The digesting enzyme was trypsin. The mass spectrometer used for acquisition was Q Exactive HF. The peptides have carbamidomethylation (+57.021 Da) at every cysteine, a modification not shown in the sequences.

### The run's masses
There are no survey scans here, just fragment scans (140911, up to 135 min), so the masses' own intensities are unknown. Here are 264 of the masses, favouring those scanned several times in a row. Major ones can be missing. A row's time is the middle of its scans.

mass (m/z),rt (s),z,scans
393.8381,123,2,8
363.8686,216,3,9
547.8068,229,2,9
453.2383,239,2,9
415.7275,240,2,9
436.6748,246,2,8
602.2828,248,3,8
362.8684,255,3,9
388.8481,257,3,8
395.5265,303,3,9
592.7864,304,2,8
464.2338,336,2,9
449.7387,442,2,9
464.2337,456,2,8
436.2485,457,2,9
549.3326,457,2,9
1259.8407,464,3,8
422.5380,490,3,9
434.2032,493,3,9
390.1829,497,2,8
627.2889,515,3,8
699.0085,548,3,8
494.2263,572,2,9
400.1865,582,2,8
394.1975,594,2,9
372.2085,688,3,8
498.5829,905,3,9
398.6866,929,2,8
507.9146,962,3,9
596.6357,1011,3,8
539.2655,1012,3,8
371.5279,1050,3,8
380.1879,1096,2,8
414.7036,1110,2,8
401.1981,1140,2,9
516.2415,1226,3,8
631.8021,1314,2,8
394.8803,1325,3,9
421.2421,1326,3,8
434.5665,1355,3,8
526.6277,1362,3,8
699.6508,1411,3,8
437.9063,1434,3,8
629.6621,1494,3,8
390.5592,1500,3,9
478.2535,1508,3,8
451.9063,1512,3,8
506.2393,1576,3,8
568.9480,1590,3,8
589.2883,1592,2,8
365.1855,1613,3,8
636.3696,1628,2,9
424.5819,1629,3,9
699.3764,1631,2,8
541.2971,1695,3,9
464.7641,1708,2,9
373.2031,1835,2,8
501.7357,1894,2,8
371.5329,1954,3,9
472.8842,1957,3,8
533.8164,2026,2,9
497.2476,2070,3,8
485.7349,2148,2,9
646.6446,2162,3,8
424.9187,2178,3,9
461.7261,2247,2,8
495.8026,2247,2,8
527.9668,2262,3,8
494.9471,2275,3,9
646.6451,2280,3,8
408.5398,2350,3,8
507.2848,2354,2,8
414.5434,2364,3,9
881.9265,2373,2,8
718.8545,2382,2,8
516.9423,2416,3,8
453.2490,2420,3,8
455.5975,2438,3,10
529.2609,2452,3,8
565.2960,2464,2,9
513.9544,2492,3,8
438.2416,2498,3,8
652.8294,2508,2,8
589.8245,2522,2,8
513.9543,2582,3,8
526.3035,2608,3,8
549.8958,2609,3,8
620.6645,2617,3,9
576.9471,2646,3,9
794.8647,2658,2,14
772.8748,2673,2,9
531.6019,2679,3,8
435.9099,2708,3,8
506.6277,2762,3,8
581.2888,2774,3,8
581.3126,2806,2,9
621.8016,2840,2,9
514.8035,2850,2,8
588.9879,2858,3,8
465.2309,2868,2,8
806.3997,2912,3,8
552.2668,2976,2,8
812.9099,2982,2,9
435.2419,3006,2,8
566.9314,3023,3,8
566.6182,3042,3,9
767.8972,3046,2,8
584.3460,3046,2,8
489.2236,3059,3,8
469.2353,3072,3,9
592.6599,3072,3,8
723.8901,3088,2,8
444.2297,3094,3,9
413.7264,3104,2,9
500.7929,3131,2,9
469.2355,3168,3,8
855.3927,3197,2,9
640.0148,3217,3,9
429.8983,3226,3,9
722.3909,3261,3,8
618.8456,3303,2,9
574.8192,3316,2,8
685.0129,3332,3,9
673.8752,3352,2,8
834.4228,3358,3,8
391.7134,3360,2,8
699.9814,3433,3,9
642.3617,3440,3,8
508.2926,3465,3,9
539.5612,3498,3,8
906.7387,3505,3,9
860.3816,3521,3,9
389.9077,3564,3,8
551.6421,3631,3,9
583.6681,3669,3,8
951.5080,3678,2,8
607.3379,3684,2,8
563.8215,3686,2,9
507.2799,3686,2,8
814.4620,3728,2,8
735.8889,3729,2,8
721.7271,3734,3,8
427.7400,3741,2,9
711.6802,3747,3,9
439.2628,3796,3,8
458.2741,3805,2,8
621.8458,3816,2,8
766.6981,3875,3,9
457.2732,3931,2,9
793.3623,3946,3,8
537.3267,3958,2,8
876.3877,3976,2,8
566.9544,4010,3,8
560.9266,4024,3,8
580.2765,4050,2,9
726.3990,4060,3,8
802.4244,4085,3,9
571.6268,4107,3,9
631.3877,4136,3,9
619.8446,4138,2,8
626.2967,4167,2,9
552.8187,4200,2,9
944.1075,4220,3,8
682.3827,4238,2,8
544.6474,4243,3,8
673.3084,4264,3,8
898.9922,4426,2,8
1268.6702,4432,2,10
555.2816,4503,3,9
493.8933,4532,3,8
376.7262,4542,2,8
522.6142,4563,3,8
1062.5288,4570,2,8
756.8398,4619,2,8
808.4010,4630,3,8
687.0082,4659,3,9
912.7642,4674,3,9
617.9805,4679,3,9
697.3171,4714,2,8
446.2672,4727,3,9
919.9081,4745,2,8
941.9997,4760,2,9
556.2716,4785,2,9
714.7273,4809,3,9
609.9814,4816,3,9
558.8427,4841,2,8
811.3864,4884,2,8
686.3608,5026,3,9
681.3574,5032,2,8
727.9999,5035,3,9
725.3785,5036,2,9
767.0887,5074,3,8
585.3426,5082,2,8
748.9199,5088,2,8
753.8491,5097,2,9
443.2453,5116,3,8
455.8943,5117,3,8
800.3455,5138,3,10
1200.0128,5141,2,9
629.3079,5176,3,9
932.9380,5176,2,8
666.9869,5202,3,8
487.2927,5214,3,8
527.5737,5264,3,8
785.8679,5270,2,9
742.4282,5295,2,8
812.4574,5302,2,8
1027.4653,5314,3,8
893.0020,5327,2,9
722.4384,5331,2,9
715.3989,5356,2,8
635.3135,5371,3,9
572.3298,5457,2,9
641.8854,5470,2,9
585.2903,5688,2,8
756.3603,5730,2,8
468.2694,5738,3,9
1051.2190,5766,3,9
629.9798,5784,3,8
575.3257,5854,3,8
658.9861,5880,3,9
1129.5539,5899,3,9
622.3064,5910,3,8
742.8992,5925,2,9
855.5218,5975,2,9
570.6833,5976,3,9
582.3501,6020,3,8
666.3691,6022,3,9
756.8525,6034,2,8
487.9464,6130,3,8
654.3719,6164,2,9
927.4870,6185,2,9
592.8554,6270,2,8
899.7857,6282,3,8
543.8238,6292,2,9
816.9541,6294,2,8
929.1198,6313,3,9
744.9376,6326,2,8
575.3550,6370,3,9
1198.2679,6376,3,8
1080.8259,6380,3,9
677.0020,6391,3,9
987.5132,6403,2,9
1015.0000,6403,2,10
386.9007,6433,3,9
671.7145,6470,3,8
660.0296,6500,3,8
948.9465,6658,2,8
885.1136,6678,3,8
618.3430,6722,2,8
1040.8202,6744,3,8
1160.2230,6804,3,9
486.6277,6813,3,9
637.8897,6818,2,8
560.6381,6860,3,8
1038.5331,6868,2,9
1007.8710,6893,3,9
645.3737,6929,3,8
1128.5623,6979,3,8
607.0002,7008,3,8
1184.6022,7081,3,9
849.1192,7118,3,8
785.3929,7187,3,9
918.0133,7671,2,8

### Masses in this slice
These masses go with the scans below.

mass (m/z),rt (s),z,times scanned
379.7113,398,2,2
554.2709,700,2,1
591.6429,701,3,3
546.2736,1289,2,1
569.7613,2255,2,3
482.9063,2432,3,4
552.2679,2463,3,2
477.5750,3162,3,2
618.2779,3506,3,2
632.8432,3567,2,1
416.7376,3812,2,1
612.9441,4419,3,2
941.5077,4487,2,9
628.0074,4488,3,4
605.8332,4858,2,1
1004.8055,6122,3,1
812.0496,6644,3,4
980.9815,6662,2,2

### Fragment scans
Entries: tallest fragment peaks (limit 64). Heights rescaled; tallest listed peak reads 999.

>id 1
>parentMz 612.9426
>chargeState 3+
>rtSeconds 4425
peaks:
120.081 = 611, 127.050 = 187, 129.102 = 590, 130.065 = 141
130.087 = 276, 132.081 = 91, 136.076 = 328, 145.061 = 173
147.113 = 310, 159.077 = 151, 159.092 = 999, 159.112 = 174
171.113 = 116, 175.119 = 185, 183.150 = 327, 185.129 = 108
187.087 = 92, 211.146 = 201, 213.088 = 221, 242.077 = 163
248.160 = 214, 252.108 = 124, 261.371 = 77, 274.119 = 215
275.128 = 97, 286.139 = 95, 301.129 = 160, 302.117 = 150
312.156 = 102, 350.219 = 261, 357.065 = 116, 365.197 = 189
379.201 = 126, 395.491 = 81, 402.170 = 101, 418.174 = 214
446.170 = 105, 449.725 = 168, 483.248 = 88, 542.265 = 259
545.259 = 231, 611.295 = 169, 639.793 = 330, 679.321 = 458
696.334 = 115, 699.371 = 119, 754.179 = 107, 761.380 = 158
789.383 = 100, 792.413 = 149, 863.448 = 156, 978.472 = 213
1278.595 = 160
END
What it could be:
* GSDWLGDQDAIHYMTK, probability 0.99
Annotation: 127.05 (b2-H2O), 129.10 (y1-H2O), 130.09 (y1-NH3), 136.08 (immonium Y), 145.06 (b2), 147.11 (y1), 159.09 (immonium W), 171.11 (int(LG)), 185.13 (int(AI)), 242.08 (b3-H2O), 248.16 (y2), 274.12 (int(DW-CO)), 286.14 (int(LGD)), 301.13 (int(HY)), 302.12 (int(DW)), 379.20 (y3), 418.17 (a4), 446.17 (b4), 542.27 (y4), 545.26 (y9-NH3^2), 639.79 (y11^2), 679.32 (y5), 696.33 (y12^2), 789.38 (y13^2), 792.41 (y6), 863.45 (y7), 978.47 (y8), 1278.60 (y11)

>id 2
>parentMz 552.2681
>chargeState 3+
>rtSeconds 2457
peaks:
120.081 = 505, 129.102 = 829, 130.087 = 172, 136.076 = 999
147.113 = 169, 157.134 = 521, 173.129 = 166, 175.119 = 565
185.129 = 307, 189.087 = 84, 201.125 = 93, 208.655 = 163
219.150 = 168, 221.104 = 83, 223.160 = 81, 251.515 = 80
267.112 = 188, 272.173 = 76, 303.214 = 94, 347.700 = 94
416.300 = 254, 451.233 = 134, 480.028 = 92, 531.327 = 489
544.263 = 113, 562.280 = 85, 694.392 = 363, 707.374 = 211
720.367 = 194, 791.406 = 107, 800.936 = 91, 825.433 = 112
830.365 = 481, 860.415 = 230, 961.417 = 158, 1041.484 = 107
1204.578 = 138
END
What it could be:
* ALEHYTDMYDIKR, probability 0.99
Annotation: 136.08 (immonium Y), 157.13 (a2), 175.12 (y1), 185.13 (b2), 208.66 (y3^2), 267.11 (int(EH)), 303.21 (y2), 347.70 (y5^2), 416.30 (y3), 451.23 (b4), 531.33 (y4), 694.39 (y5), 825.43 (y6), 830.37 (b7), 961.42 (b8), 1204.58 (y9)

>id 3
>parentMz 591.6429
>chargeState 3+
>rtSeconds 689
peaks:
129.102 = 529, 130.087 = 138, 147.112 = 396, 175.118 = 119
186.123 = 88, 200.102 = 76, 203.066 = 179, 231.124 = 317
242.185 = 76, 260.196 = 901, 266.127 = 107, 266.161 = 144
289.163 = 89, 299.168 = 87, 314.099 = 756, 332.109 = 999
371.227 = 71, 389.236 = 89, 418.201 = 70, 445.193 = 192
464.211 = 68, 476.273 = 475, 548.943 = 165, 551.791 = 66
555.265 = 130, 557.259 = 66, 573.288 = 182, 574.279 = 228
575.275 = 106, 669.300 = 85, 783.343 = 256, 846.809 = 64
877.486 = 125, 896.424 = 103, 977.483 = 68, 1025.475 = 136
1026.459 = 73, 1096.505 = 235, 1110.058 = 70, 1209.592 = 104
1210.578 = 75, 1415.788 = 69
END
What it could be:
* KHQAVLAEINNHENR, probability 0.99
Annotation: 175.12 (y1), 266.16 (b2), 289.16 (y2), 418.20 (y3), 548.94 (y14^3), 555.27 (y4), 669.30 (y5), 783.34 (y6), 877.49 (b8), 896.42 (y7), 1025.48 (y8), 1096.51 (y9), 1209.59 (y10)

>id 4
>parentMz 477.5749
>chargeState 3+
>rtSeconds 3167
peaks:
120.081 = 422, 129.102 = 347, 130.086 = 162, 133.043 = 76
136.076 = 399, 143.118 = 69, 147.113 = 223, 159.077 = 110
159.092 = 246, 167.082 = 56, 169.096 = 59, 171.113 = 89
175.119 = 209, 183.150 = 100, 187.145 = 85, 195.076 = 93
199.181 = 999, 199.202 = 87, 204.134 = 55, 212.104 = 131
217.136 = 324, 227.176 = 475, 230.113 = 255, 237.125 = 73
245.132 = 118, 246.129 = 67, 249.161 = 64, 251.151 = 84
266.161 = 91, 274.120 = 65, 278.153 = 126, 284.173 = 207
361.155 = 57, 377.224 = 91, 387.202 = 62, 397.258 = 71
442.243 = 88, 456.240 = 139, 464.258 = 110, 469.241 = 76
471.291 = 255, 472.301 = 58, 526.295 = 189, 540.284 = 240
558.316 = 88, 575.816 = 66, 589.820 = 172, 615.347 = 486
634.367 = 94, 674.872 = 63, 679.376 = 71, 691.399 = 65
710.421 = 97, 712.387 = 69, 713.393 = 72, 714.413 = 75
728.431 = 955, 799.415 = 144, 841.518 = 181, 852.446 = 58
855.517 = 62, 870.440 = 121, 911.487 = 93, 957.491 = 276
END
What it could be:
* TQMLSASWELHK, probability 0.99
Annotation: 129.10 (y1-H2O), 130.09 (y1-NH3), 147.11 (y1), 159.09 (immonium W), 212.10 (b2-H2O), 230.11 (b2), 266.16 (y2-H2O), 284.17 (y2), 361.16 (b3), 397.26 (y3), 526.30 (y4), 712.39 (y5), 799.42 (y6), 852.45 (y7-H2O), 870.44 (y7), 957.49 (y8)

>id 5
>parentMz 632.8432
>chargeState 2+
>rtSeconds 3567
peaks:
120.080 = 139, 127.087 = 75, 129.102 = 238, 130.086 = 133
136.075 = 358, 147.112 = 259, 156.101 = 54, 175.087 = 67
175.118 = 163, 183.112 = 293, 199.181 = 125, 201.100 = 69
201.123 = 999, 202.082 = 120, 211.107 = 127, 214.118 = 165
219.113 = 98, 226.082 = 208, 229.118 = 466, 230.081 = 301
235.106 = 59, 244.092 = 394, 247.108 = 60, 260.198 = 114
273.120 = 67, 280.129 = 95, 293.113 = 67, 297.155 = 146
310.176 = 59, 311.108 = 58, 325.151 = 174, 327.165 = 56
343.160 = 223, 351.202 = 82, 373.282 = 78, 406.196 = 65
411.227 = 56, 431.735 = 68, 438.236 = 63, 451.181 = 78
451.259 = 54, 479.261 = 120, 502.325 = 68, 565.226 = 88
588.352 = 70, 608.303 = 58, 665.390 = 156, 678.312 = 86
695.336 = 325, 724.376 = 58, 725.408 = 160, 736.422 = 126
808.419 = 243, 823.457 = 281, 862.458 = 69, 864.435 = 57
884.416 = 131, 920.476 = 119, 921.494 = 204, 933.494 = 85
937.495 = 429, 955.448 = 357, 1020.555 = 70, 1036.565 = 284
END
What it could be:
* EVVNSAYEIIK, probability 0.99
Annotation: 129.10 (y1-H2O), 130.09 (y1-NH3), 136.08 (immonium Y), 147.11 (y1), 201.12 (a2), 211.11 (b2-H2O), 229.12 (b2), 260.20 (y2), 273.12 (int(NSA)), 310.18 (b3-H2O), 373.28 (y3), 406.20 (int(YEI)), 451.18 (int(SAYE)), 502.33 (y4), 665.39 (y5), 736.42 (y6), 823.46 (y7), 920.48 (y8-NH3), 937.50 (y8), 1036.57 (y9)

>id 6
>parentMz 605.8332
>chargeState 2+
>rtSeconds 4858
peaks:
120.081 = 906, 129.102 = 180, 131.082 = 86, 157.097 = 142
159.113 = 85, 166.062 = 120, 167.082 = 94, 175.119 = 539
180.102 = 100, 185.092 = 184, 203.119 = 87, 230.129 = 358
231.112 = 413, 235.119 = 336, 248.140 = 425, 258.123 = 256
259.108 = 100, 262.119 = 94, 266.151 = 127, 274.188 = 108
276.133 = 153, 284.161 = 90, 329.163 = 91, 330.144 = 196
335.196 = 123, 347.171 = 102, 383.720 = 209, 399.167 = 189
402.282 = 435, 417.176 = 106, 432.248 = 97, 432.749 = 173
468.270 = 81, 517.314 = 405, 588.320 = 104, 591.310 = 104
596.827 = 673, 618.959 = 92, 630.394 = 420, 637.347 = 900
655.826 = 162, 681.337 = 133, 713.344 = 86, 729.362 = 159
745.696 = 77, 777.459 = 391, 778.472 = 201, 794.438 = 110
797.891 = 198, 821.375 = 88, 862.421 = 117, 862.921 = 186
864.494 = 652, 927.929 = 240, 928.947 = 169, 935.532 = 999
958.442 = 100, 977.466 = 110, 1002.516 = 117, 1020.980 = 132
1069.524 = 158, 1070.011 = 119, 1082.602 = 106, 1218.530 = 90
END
What it could be:
* QFASFIDKVR, probability 0.99
Annotation: 120.08 (immonium F), 175.12 (y1), 248.14 (a2), 258.12 (b2-H2O), 259.11 (b2-NH3), 274.19 (y2), 276.13 (b2), 329.16 (b3-H2O), 330.14 (b3-NH3), 347.17 (b3), 402.28 (y3), 417.18 (b4-NH3), 432.75 (y7^2), 468.27 (y8^2), 517.31 (y4), 596.83 (precursor-H2O^2), 630.39 (y5), 777.46 (y6), 864.49 (y7), 935.53 (y8), 1082.60 (y9)

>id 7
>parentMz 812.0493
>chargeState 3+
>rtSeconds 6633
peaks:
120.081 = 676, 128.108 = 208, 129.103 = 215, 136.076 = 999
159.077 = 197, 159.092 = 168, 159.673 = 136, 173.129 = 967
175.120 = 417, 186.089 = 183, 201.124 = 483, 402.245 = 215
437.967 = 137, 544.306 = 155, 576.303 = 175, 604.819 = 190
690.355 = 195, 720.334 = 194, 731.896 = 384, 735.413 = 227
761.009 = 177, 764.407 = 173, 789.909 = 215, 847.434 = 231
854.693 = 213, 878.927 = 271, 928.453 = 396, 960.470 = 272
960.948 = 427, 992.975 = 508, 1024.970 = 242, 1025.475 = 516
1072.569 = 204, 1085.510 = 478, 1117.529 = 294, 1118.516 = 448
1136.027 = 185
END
What it could be:
* VTGQEYDDFIDEFM[Oxidation]QAVVRR, probability 0.90
Annotation: 120.08 (immonium F), 136.08 (immonium Y), 159.08 (int(TG)), 173.13 (a2), 175.12 (y1), 186.09 (int(GQ)), 201.12 (b2), 544.31 (y9-CH4SO^2), 576.30 (y9^2), 690.36 (y11^2), 878.93 (y14^2), 928.45 (y15-CH4SO^2), 960.47 (y15^2), 992.98 (y16-CH4SO^2), 1024.97 (y16^2), 1025.48 (y16^2 13C), 1085.51 (y18-CH4SO^2), 1117.53 (y18^2)

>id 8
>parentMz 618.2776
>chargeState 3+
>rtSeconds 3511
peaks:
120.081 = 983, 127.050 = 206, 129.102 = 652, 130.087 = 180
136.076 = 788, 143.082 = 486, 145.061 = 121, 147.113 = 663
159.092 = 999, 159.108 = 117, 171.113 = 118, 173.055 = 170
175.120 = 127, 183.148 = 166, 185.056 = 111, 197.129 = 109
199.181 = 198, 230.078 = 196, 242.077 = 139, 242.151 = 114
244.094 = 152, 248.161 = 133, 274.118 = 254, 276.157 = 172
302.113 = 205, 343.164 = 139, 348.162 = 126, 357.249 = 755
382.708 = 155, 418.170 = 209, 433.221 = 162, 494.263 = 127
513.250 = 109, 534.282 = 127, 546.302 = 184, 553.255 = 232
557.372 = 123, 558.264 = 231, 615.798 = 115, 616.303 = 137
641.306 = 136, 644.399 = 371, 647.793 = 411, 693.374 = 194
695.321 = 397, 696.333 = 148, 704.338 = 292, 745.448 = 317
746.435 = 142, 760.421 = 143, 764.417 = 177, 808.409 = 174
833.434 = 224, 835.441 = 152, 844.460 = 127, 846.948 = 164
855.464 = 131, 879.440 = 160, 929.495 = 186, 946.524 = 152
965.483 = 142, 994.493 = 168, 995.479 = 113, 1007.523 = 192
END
Compared with scan 1, this peptide measures about 16.01 Da heavier. The peaks in common include scan 1's b2, y1 and y2. Shifted by that mass, divided by the ion's charge: that scan's y4 to 558.26, y5 to 695.32, y6 to 808.41, y7 to 879.44, y11^2 to 647.79.
What it could be:
* GSDWLGDQDAIHYM[Oxidation]TK, probability 0.99
Annotation: 127.05 (b2-H2O), 129.10 (y1-H2O), 130.09 (y1-NH3), 136.08 (immonium Y), 145.06 (b2), 147.11 (y1), 159.09 (immonium W), 242.08 (b3-H2O), 248.16 (y2), 348.16 (y5^2), 494.26 (y4-CH4SO), 553.26 (y9-NH3^2), 558.26 (y4), 615.80 (y11-CH4SO^2), 616.30 (y11-CH4SO^2 13C), 647.79 (y11^2), 695.32 (y5), 704.34 (y12^2), 808.41 (y6), 879.44 (y7)

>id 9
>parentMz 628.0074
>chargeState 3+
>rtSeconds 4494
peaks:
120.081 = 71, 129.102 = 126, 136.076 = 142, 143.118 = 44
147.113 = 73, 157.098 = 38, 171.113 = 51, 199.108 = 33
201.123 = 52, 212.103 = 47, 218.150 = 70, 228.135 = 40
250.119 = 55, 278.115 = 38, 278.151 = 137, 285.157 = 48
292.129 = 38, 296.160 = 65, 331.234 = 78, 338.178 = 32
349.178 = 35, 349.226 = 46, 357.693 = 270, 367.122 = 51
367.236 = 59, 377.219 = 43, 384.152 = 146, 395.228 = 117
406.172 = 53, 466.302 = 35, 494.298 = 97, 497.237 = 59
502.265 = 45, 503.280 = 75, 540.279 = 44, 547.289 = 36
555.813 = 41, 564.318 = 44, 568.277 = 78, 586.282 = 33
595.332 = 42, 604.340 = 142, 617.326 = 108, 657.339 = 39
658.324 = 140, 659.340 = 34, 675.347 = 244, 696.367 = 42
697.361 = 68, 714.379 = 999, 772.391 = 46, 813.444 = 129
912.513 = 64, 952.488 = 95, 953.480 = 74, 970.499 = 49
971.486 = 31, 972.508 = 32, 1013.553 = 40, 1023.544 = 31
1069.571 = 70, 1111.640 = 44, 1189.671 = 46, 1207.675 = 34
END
What it could be:
* VGINYQPPTVVPNGDLAK, probability 0.99
Annotation: 129.10 (a2), 136.08 (immonium Y), 143.12 (int(GI-CO)), 147.11 (y1), 157.10 (b2), 171.11 (int(GI)), 199.11 (int(PT)), 201.12 (y2-NH3), 212.10 (int(PN)), 218.15 (y2), 228.14 (int(IN)), 250.12 (int(NY-CO)), 278.12 (int(NY)), 278.15 (int(PPT-H2O)), 285.16 (int(GIN)), 292.13 (int(YQ)), 296.16 (int(PPT)), 331.23 (y3), 349.18 (y7-NH3^2), 357.69 (y7^2), 384.15 (int(PNGD)), 395.23 (int(PPTV)), 406.17 (int(NYQ)), 494.30 (int(PPTVV)), 497.24 (int(PNGDL)), 503.28 (y5), 547.29 (b5), 555.81 (y11^2), 568.28 (int(PNGDLA)), 595.33 (y12-H2O^2), 604.34 (y12^2), 617.33 (y6), 657.34 (b6-H2O), 658.32 (b6-NH3), 675.35 (b6), 696.37 (y7-H2O), 697.36 (y7-NH3), 714.38 (y7), 772.39 (b7), 813.44 (y8), 912.51 (y9), 952.49 (b9-H2O), 953.48 (b9-NH3), 970.50 (b9), 1013.55 (y10), 1069.57 (b10), 1189.67 (y12-H2O), 1207.68 (y12)

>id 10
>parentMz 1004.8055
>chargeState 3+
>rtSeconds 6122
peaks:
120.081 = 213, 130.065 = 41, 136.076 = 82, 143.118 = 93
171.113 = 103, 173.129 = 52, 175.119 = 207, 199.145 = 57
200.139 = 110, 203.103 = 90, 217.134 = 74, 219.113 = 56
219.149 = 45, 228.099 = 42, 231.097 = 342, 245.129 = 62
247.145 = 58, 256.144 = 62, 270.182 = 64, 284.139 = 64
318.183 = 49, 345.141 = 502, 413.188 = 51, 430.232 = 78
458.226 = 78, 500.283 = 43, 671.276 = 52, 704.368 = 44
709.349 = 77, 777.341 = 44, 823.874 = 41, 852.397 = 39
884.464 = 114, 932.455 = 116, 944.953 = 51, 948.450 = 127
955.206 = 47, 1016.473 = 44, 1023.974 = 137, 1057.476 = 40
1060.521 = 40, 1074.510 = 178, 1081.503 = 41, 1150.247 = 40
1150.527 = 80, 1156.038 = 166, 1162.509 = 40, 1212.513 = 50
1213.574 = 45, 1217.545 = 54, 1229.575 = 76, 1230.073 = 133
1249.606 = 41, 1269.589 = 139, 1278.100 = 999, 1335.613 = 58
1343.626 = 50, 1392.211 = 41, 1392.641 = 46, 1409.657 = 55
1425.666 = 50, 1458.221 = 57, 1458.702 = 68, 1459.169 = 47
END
What it could be:
* TENLPFYTGSLE[Methyl]NDNLRQEFEYYR, probability 0.25
* TENLPFYTGSLEND[Methyl]NLRQEFEYYR, probability 0.10
The peaks do not settle the modification site.
Annotation (top candidate): 120.08 (immonium F), 136.08 (immonium Y), 175.12 (y1), 203.10 (a2), 217.13 (int(PF-CO)), 231.10 (b2), 245.13 (int(PF)), 345.14 (b3), 430.23 (a4), 458.23 (b4), 709.35 (y10^2), 823.87 (y12^2), 948.45 (b8-H2O), 1023.97 (y16^2), 1074.51 (y17^2), 1156.04 (y18^2), 1229.58 (y19^2), 1230.07 (y19^2 13C), 1269.59 (y20-NH3^2), 1278.10 (y20^2)

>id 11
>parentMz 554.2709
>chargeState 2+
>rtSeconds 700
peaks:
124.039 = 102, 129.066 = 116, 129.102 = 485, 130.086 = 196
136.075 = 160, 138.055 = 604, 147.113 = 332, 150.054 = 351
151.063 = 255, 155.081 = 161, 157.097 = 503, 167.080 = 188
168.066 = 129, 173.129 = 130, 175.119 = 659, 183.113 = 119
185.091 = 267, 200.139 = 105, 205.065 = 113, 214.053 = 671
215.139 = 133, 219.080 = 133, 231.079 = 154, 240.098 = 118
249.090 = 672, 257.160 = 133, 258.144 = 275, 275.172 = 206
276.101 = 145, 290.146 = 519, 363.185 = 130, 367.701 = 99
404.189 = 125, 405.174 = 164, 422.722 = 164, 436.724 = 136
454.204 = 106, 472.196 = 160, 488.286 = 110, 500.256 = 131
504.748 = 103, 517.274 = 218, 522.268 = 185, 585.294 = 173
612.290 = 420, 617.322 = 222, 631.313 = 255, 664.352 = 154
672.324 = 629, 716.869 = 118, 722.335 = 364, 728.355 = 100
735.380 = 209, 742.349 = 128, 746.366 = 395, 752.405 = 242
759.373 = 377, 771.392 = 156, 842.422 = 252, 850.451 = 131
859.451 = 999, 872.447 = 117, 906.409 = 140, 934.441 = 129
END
What it could be:
* TM[Oxidation]LEENVQK, probability 0.99
Annotation: 129.10 (y1-H2O), 130.09 (y1-NH3), 147.11 (y1), 185.09 (b2-CH4SO), 231.08 (b2-H2O), 249.09 (b2), 257.16 (y2-H2O), 258.14 (y2-NH3), 275.17 (y2), 488.29 (y4), 522.27 (precursor-CH4SO^2), 617.32 (y5), 728.36 (y6-H2O), 746.37 (y6), 842.42 (y7-NH3), 859.45 (y7)
Probably mixed in: VTM[Oxidation]QNLNDR [z=2] - 175.12 (y1), 290.15 (y2), 404.19 (y3), 517.27 (y4), 631.31 (y5), 759.37 (y6), 906.41 (y7)

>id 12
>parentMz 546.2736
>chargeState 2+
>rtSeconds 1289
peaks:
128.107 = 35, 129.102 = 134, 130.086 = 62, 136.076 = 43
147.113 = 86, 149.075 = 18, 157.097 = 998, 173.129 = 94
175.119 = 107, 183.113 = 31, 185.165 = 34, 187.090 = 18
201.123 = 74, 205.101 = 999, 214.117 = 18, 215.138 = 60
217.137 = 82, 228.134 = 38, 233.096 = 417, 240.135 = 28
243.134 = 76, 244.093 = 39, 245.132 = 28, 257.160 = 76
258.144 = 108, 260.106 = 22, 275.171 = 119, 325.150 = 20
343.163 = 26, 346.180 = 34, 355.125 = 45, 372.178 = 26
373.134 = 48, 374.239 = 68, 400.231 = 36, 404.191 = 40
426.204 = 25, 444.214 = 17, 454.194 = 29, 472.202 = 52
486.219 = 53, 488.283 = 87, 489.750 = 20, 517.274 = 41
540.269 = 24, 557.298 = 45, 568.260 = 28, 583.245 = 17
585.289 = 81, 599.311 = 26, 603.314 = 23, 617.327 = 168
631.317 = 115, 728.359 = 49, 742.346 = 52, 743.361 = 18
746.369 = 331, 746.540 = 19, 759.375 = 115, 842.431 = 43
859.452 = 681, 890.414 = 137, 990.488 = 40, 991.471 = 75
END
Against scan 11, the neutral mass is about 15.99 Da lighter. The peaks in common include scan 11's y1, y2, y4, y5, y6 and y7. Shifted by that mass: that scan's b2 to 233.10.
What it could be:
* TMLEENVQK, probability 0.99
Annotation: 129.10 (y1-H2O), 130.09 (y1-NH3), 147.11 (y1), 205.10 (a2), 214.12 (int(NV)), 215.14 (int(LE-CO)), 217.14 (int(ML-CO)), 228.13 (int(VQ)), 233.10 (b2), 243.13 (int(LE)), 244.09 (int(EN)), 245.13 (int(ML)), 257.16 (y2-H2O), 258.14 (y2-NH3), 275.17 (y2), 325.15 (int(ENV-H2O)), 343.16 (int(ENV)), 346.18 (b3), 355.13 (int(EEN-H2O)), 372.18 (int(LEE)), 373.13 (int(EEN)), 374.24 (y3), 472.20 (int(EENV)), 486.22 (int(LEEN)), 488.28 (y4), 599.31 (y5-H2O), 617.33 (y5), 728.36 (y6-H2O), 746.37 (y6), 842.43 (y7-NH3), 859.45 (y7), 990.49 (y8)
Probably mixed in: VTMQNLNDR [z=2] - 175.12 (y1), 201.12 (b2), 404.19 (y3), 517.27 (y4), 631.32 (y5), 759.38 (y6), 890.41 (y7)

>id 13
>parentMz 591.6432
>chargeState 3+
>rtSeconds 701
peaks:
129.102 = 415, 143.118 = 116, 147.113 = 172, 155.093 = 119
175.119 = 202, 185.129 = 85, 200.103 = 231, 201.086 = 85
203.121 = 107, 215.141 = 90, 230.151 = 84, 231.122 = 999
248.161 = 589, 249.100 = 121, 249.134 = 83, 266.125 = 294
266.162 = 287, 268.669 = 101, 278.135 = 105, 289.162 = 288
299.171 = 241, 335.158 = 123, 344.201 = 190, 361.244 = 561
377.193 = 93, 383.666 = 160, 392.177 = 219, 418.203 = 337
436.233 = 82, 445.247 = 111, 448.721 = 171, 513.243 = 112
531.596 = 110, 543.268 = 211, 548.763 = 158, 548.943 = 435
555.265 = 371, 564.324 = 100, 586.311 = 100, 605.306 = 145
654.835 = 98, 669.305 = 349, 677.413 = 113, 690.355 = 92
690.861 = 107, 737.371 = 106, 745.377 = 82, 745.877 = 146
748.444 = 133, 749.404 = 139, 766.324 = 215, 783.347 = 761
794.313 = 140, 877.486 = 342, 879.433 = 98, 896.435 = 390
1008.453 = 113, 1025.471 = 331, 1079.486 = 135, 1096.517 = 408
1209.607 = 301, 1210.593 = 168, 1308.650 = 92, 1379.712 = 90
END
The same precursor as scan 3 and at about the same time. Recurring here: scan 3's y4, y5, y6, y7, y8, y9, y10 and y14^3.
What it could be:
* KHQAVLAEINNHENR, probability 0.99
Annotation: 175.12 (y1), 185.13 (int(LA)), 200.10 (int(QA)), 201.09 (int(AE)), 249.13 (b2-NH3), 266.13 (int(HQ)), 266.16 (b2), 278.14 (y4^2), 289.16 (y2), 299.17 (int(QAV)), 335.16 (y5^2), 377.19 (b3-NH3), 383.67 (y6-NH3^2), 392.18 (y6^2), 418.20 (y3), 436.23 (int(HQAV)), 448.72 (y7^2), 513.24 (y8^2), 548.76 (y9^2), 548.94 (y14^3), 555.27 (y4), 564.32 (b5), 605.31 (y10^2), 654.84 (y11^2), 669.31 (y5), 677.41 (b6), 690.36 (y12^2), 690.86 (y12^2 13C), 745.38 (y13-H2O^2), 745.88 (y13-NH3^2), 748.44 (b7), 766.32 (y6-NH3), 783.35 (y6), 877.49 (b8), 896.44 (y7), 1008.45 (y8-NH3), 1025.47 (y8), 1079.49 (y9-NH3), 1096.52 (y9), 1209.61 (y10), 1308.65 (y11), 1379.71 (y12)

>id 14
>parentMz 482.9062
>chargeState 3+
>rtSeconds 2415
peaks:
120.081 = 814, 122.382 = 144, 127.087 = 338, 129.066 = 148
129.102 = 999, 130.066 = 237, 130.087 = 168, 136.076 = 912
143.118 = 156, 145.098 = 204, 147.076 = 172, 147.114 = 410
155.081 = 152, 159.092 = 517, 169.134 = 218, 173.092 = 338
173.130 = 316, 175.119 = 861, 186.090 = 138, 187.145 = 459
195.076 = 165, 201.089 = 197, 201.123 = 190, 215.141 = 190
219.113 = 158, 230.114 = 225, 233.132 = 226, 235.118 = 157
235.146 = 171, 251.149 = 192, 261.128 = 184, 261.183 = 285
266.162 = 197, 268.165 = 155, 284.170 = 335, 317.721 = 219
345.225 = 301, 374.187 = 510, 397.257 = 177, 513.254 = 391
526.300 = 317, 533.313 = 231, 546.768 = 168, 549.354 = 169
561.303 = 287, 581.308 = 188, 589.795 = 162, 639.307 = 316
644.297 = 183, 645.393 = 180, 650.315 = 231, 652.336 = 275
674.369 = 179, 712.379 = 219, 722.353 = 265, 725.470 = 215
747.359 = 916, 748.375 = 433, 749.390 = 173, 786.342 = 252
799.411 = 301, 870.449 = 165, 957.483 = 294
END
Against scan 4, the neutral mass is about 15.99 Da heavier. Recurring here: scan 4's y1, y2, y3, y4, y5, y6, y7 and y8.
What it could be:
* TQM[Oxidation]LSASWELHK, probability 0.99
Annotation: 129.10 (y1-H2O), 130.09 (y1-NH3), 147.11 (y1), 159.09 (immonium W), 230.11 (b2), 266.16 (y2-H2O), 284.17 (y2), 397.26 (y3), 526.30 (y4), 712.38 (y5), 799.41 (y6), 870.45 (y7), 957.48 (y8)

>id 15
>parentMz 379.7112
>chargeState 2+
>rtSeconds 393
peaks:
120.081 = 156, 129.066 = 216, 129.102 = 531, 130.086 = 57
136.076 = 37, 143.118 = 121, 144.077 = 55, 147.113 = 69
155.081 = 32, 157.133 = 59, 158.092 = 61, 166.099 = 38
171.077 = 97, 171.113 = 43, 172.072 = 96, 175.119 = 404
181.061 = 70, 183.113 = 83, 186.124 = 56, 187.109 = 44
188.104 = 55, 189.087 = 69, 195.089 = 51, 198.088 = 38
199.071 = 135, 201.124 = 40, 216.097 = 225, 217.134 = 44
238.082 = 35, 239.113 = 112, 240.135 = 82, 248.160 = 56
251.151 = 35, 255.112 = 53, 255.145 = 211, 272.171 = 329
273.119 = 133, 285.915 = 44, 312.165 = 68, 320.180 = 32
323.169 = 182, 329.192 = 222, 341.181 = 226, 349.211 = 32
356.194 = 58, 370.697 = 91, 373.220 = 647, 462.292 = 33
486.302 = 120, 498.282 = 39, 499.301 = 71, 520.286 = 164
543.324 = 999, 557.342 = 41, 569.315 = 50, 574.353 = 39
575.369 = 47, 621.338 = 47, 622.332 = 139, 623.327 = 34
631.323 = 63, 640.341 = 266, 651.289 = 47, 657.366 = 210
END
What it could be:
* TNGITPR, probability 0.95
Annotation: 143.12 (int(GI-CO)), 144.08 (int(NG-CO)), 158.09 (y1-NH3), 171.11 (int(GI)), 172.07 (int(NG)), 175.12 (y1), 188.10 (a2), 198.09 (b2-H2O), 199.07 (b2-NH3), 216.10 (b2), 255.11 (b3-H2O), 255.15 (y2-NH3), 272.17 (y2), 273.12 (b3), 320.18 (y6-H2O^2), 356.19 (y3-NH3), 373.22 (y3), 486.30 (y4), 543.32 (y5), 640.34 (y6-NH3), 657.37 (y6)

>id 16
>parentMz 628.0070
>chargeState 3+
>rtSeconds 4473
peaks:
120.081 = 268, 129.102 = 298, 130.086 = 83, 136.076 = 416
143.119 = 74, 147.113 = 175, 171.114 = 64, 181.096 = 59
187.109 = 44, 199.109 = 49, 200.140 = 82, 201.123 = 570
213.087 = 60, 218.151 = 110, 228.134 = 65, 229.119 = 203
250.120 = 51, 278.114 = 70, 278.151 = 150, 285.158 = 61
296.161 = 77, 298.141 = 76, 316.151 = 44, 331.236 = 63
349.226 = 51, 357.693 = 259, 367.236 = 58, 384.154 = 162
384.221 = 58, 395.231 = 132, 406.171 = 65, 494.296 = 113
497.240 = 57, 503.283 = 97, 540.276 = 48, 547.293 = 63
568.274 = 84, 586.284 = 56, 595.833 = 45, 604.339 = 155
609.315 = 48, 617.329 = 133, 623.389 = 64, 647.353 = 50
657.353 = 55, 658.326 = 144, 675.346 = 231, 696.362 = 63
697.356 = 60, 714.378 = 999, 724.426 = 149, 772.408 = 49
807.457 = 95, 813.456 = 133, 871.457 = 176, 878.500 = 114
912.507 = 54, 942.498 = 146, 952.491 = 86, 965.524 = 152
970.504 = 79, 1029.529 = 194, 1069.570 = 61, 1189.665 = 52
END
Same precursor as scan 9 and at about the same time. Shared peaks include scan 9's y3, y5, y6, y7, y7^2, y8, y9 and y12^2.
What it could be:
* VGINYQPPTVVPNGDLAK, probability 0.99
Annotation: 129.10 (a2), 130.09 (y1-NH3), 136.08 (immonium Y), 143.12 (int(GI-CO)), 147.11 (y1), 171.11 (int(GI)), 181.10 (int(PT-H2O)), 199.11 (int(PT)), 200.14 (y2-H2O), 201.12 (y2-NH3), 218.15 (y2), 228.13 (int(IN)), 229.12 (int(DL)), 250.12 (int(NY-CO)), 278.11 (int(NY)), 278.15 (int(PPT-H2O)), 285.16 (int(GIN)), 296.16 (int(PPT)), 331.24 (y3), 357.69 (y7^2), 384.15 (int(PNGD)), 384.22 (b4), 395.23 (int(PPTV)), 406.17 (int(NYQ)), 494.30 (int(PPTVV)), 497.24 (int(PNGDL)), 503.28 (y5), 547.29 (b5), 568.27 (int(PNGDLA)), 595.83 (y12-NH3^2), 604.34 (y12^2), 617.33 (y6), 647.35 (a6), 658.33 (b6-NH3), 675.35 (b6), 696.36 (y7-H2O), 697.36 (y7-NH3), 714.38 (y7), 772.41 (b7), 813.46 (y8), 912.51 (y9), 952.49 (b9-H2O), 970.50 (b9), 1069.57 (b10), 1189.67 (y12-H2O)

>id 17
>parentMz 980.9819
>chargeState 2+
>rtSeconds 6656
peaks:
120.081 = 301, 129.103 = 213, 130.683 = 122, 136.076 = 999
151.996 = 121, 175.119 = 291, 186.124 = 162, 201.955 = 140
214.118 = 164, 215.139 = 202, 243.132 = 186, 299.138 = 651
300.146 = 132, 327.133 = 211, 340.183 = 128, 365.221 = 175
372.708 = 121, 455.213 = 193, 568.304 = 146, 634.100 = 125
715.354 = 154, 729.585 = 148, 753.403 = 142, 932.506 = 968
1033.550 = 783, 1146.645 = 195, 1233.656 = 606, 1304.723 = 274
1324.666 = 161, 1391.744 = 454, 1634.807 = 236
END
What it could be:
* YYGGESASITPLEDLFAK, probability 0.90
Annotation: 120.08 (immonium F), 129.10 (y1-H2O), 136.08 (immonium Y), 215.14 (int(IT)), 243.13 (int(LE)), 299.14 (a2), 327.13 (b2), 340.18 (int(PLE)), 365.22 (y3), 455.21 (int(PLED)), 932.51 (y8), 1033.55 (y9), 1146.65 (y10), 1233.66 (y11), 1304.72 (y12), 1391.74 (y13), 1634.81 (y16)

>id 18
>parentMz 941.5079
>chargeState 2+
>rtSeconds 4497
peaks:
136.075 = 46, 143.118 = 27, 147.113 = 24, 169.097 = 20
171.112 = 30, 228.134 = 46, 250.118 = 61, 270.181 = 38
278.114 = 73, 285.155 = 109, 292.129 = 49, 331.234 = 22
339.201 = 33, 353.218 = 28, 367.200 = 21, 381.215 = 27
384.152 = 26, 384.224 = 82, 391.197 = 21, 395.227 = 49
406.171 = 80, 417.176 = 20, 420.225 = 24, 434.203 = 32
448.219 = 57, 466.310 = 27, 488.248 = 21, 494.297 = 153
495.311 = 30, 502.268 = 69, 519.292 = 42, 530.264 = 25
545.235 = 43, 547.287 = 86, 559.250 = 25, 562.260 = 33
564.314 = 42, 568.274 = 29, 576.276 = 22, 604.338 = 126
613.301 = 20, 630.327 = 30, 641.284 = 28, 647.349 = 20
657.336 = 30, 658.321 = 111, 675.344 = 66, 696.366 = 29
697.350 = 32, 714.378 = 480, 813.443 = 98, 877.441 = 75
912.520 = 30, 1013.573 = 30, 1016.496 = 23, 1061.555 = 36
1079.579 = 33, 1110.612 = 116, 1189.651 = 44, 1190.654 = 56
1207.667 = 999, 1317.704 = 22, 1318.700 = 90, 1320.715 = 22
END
The same neutral mass as scan 9, at another charge and at about the same time. Shared peaks include scan 9's b6, y1, y3, y7, y8, y9, y12 and y12^2.
What it could be:
* VGINYQPPTVVPNGDLAK, probability 0.99
Annotation: 136.08 (immonium Y), 143.12 (int(GI-CO)), 147.11 (y1), 171.11 (int(GI)), 228.13 (int(IN)), 250.12 (int(NY-CO)), 270.18 (b3), 278.11 (int(NY)), 285.16 (int(GIN)), 292.13 (int(YQ)), 331.23 (y3), 367.20 (b4-NH3), 384.15 (int(PNGD)), 384.22 (b4), 391.20 (int(INY)), 395.23 (int(PPTV)), 406.17 (int(NYQ)), 448.22 (int(GINY)), 494.30 (int(PPTVV)), 519.29 (a5), 530.26 (b5-NH3), 547.29 (b5), 568.27 (int(PNGDLA)), 604.34 (y12^2), 647.35 (a6), 657.34 (b6-H2O), 658.32 (b6-NH3), 675.34 (b6), 696.37 (y7-H2O), 697.35 (y7-NH3), 714.38 (y7), 813.44 (y8), 912.52 (y9), 1110.61 (y11), 1189.65 (y12-H2O), 1190.65 (y12-H2O 13C), 1207.67 (y12), 1317.70 (y13-H2O), 1318.70 (y13-NH3)

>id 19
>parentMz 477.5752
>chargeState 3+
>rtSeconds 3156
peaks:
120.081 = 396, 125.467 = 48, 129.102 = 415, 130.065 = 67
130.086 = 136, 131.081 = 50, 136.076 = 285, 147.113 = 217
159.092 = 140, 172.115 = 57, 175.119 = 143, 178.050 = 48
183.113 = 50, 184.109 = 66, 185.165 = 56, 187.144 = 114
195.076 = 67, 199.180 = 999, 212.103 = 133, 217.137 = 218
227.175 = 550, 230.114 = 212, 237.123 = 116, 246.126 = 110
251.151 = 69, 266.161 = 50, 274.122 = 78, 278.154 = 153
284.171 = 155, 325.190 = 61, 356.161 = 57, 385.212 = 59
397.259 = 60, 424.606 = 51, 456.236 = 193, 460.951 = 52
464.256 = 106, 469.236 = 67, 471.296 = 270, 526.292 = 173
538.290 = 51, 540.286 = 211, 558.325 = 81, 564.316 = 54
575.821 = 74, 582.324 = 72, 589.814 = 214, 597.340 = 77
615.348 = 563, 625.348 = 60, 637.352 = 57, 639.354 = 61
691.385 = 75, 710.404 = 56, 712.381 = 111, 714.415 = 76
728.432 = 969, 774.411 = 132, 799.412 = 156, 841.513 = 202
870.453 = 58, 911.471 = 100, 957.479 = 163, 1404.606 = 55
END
Same precursor as scan 4 and at about the same time. The peaks in common include scan 4's y1, y2, y3, y4, y5, y6, y7 and y8.
What it could be:
* TQMLSASWELHK, probability 0.99
Annotation: 129.10 (y1-H2O), 130.09 (y1-NH3), 147.11 (y1), 159.09 (immonium W), 212.10 (b2-H2O), 230.11 (b2), 266.16 (y2-H2O), 284.17 (y2), 397.26 (y3), 526.29 (y4), 712.38 (y5), 799.41 (y6), 870.45 (y7), 957.48 (y8)

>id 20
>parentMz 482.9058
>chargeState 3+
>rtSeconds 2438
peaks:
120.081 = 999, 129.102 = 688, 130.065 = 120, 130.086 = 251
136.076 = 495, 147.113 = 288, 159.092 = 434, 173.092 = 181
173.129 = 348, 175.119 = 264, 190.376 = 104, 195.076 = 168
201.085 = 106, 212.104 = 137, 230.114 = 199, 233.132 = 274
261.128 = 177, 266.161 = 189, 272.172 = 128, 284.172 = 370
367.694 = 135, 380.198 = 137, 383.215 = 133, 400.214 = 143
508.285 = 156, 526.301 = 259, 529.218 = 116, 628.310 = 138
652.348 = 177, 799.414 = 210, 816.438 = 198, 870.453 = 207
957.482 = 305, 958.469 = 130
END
The same precursor as scan 14 and at about the same time. The peaks in common include that scan's b2, y1, y2, y4, y6, y7 and y8.
What it could be:
* TQM[Oxidation]LSASWELHK, probability 0.99
Annotation: 129.10 (y1-H2O), 130.09 (y1-NH3), 147.11 (y1), 159.09 (immonium W), 212.10 (b2-H2O), 230.11 (b2), 266.16 (y2-H2O), 284.17 (y2), 400.21 (y6^2), 508.29 (y4-H2O), 526.30 (y4), 799.41 (y6), 870.45 (y7), 957.48 (y8)

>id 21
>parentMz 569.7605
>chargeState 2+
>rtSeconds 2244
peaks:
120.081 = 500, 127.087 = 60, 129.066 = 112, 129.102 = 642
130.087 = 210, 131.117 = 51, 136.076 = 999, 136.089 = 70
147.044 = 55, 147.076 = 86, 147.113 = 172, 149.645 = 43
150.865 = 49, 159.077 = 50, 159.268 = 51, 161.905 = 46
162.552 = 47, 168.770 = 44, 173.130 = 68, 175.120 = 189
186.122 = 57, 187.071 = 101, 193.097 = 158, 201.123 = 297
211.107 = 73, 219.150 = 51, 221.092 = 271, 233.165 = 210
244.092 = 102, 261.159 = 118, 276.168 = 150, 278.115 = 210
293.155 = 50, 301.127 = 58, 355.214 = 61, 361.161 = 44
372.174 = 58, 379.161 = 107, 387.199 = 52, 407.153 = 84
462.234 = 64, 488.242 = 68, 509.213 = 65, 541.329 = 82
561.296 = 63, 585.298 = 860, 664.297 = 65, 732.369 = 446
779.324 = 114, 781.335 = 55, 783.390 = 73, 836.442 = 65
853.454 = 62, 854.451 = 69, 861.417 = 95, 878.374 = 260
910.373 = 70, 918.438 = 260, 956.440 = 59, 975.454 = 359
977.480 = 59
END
What it could be:
* YGGEFPTRPD, probability 0.99
Annotation: 120.08 (immonium F), 136.08 (immonium Y), 159.08 (int(GE-CO)), 187.07 (int(GE)), 193.10 (a2), 221.09 (b2), 244.09 (int(GGE)), 278.12 (b3), 293.16 (y5^2), 379.16 (a4), 387.20 (y3), 407.15 (b4), 488.24 (y4), 585.30 (y5), 732.37 (y6), 861.42 (y7), 918.44 (y8), 975.45 (y9)

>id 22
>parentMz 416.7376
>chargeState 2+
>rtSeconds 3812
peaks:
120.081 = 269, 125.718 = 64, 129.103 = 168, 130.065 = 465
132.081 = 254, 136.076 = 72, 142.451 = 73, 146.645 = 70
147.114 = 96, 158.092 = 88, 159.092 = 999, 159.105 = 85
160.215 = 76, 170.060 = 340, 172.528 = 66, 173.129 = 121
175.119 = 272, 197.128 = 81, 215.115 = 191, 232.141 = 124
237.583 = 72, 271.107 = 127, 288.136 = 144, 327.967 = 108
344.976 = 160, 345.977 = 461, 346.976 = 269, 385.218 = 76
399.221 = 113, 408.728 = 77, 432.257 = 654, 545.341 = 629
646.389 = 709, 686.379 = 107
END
What it could be:
* WTLLSGR, probability 0.90
Annotation: 158.09 (y1-NH3), 159.09 (immonium W), 175.12 (y1), 215.12 (y2-NH3), 232.14 (y2), 288.14 (b2), 432.26 (y4), 545.34 (y5), 646.39 (y6)

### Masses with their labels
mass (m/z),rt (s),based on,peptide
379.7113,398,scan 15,TNGITPR
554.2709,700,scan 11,TM[Oxidation]LEENVQK
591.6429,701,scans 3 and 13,KHQAVLAEINNHENR
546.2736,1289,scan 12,TMLEENVQK
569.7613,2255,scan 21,YGGEFPTRPD
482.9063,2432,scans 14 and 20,TQM[Oxidation]LSASWELHK
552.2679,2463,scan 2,ALEHYTDMYDIKR
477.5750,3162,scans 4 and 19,TQMLSASWELHK
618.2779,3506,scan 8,GSDWLGDQDAIHYM[Oxidation]TK
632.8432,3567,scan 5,EVVNSAYEIIK
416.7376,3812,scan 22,WTLLSGR
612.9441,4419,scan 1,GSDWLGDQDAIHYMTK
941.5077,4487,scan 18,VGINYQPPTVVPNGDLAK
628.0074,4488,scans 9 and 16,VGINYQPPTVVPNGDLAK
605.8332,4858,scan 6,QFASFIDKVR
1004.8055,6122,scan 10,TENLPFYTGSLE[Methyl]NDNLRQEFEYYR (only a guess)
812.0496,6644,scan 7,VTGQEYDDFIDEFM[Oxidation]QAVVRR
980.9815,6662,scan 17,YYGGESASITPLEDLFAK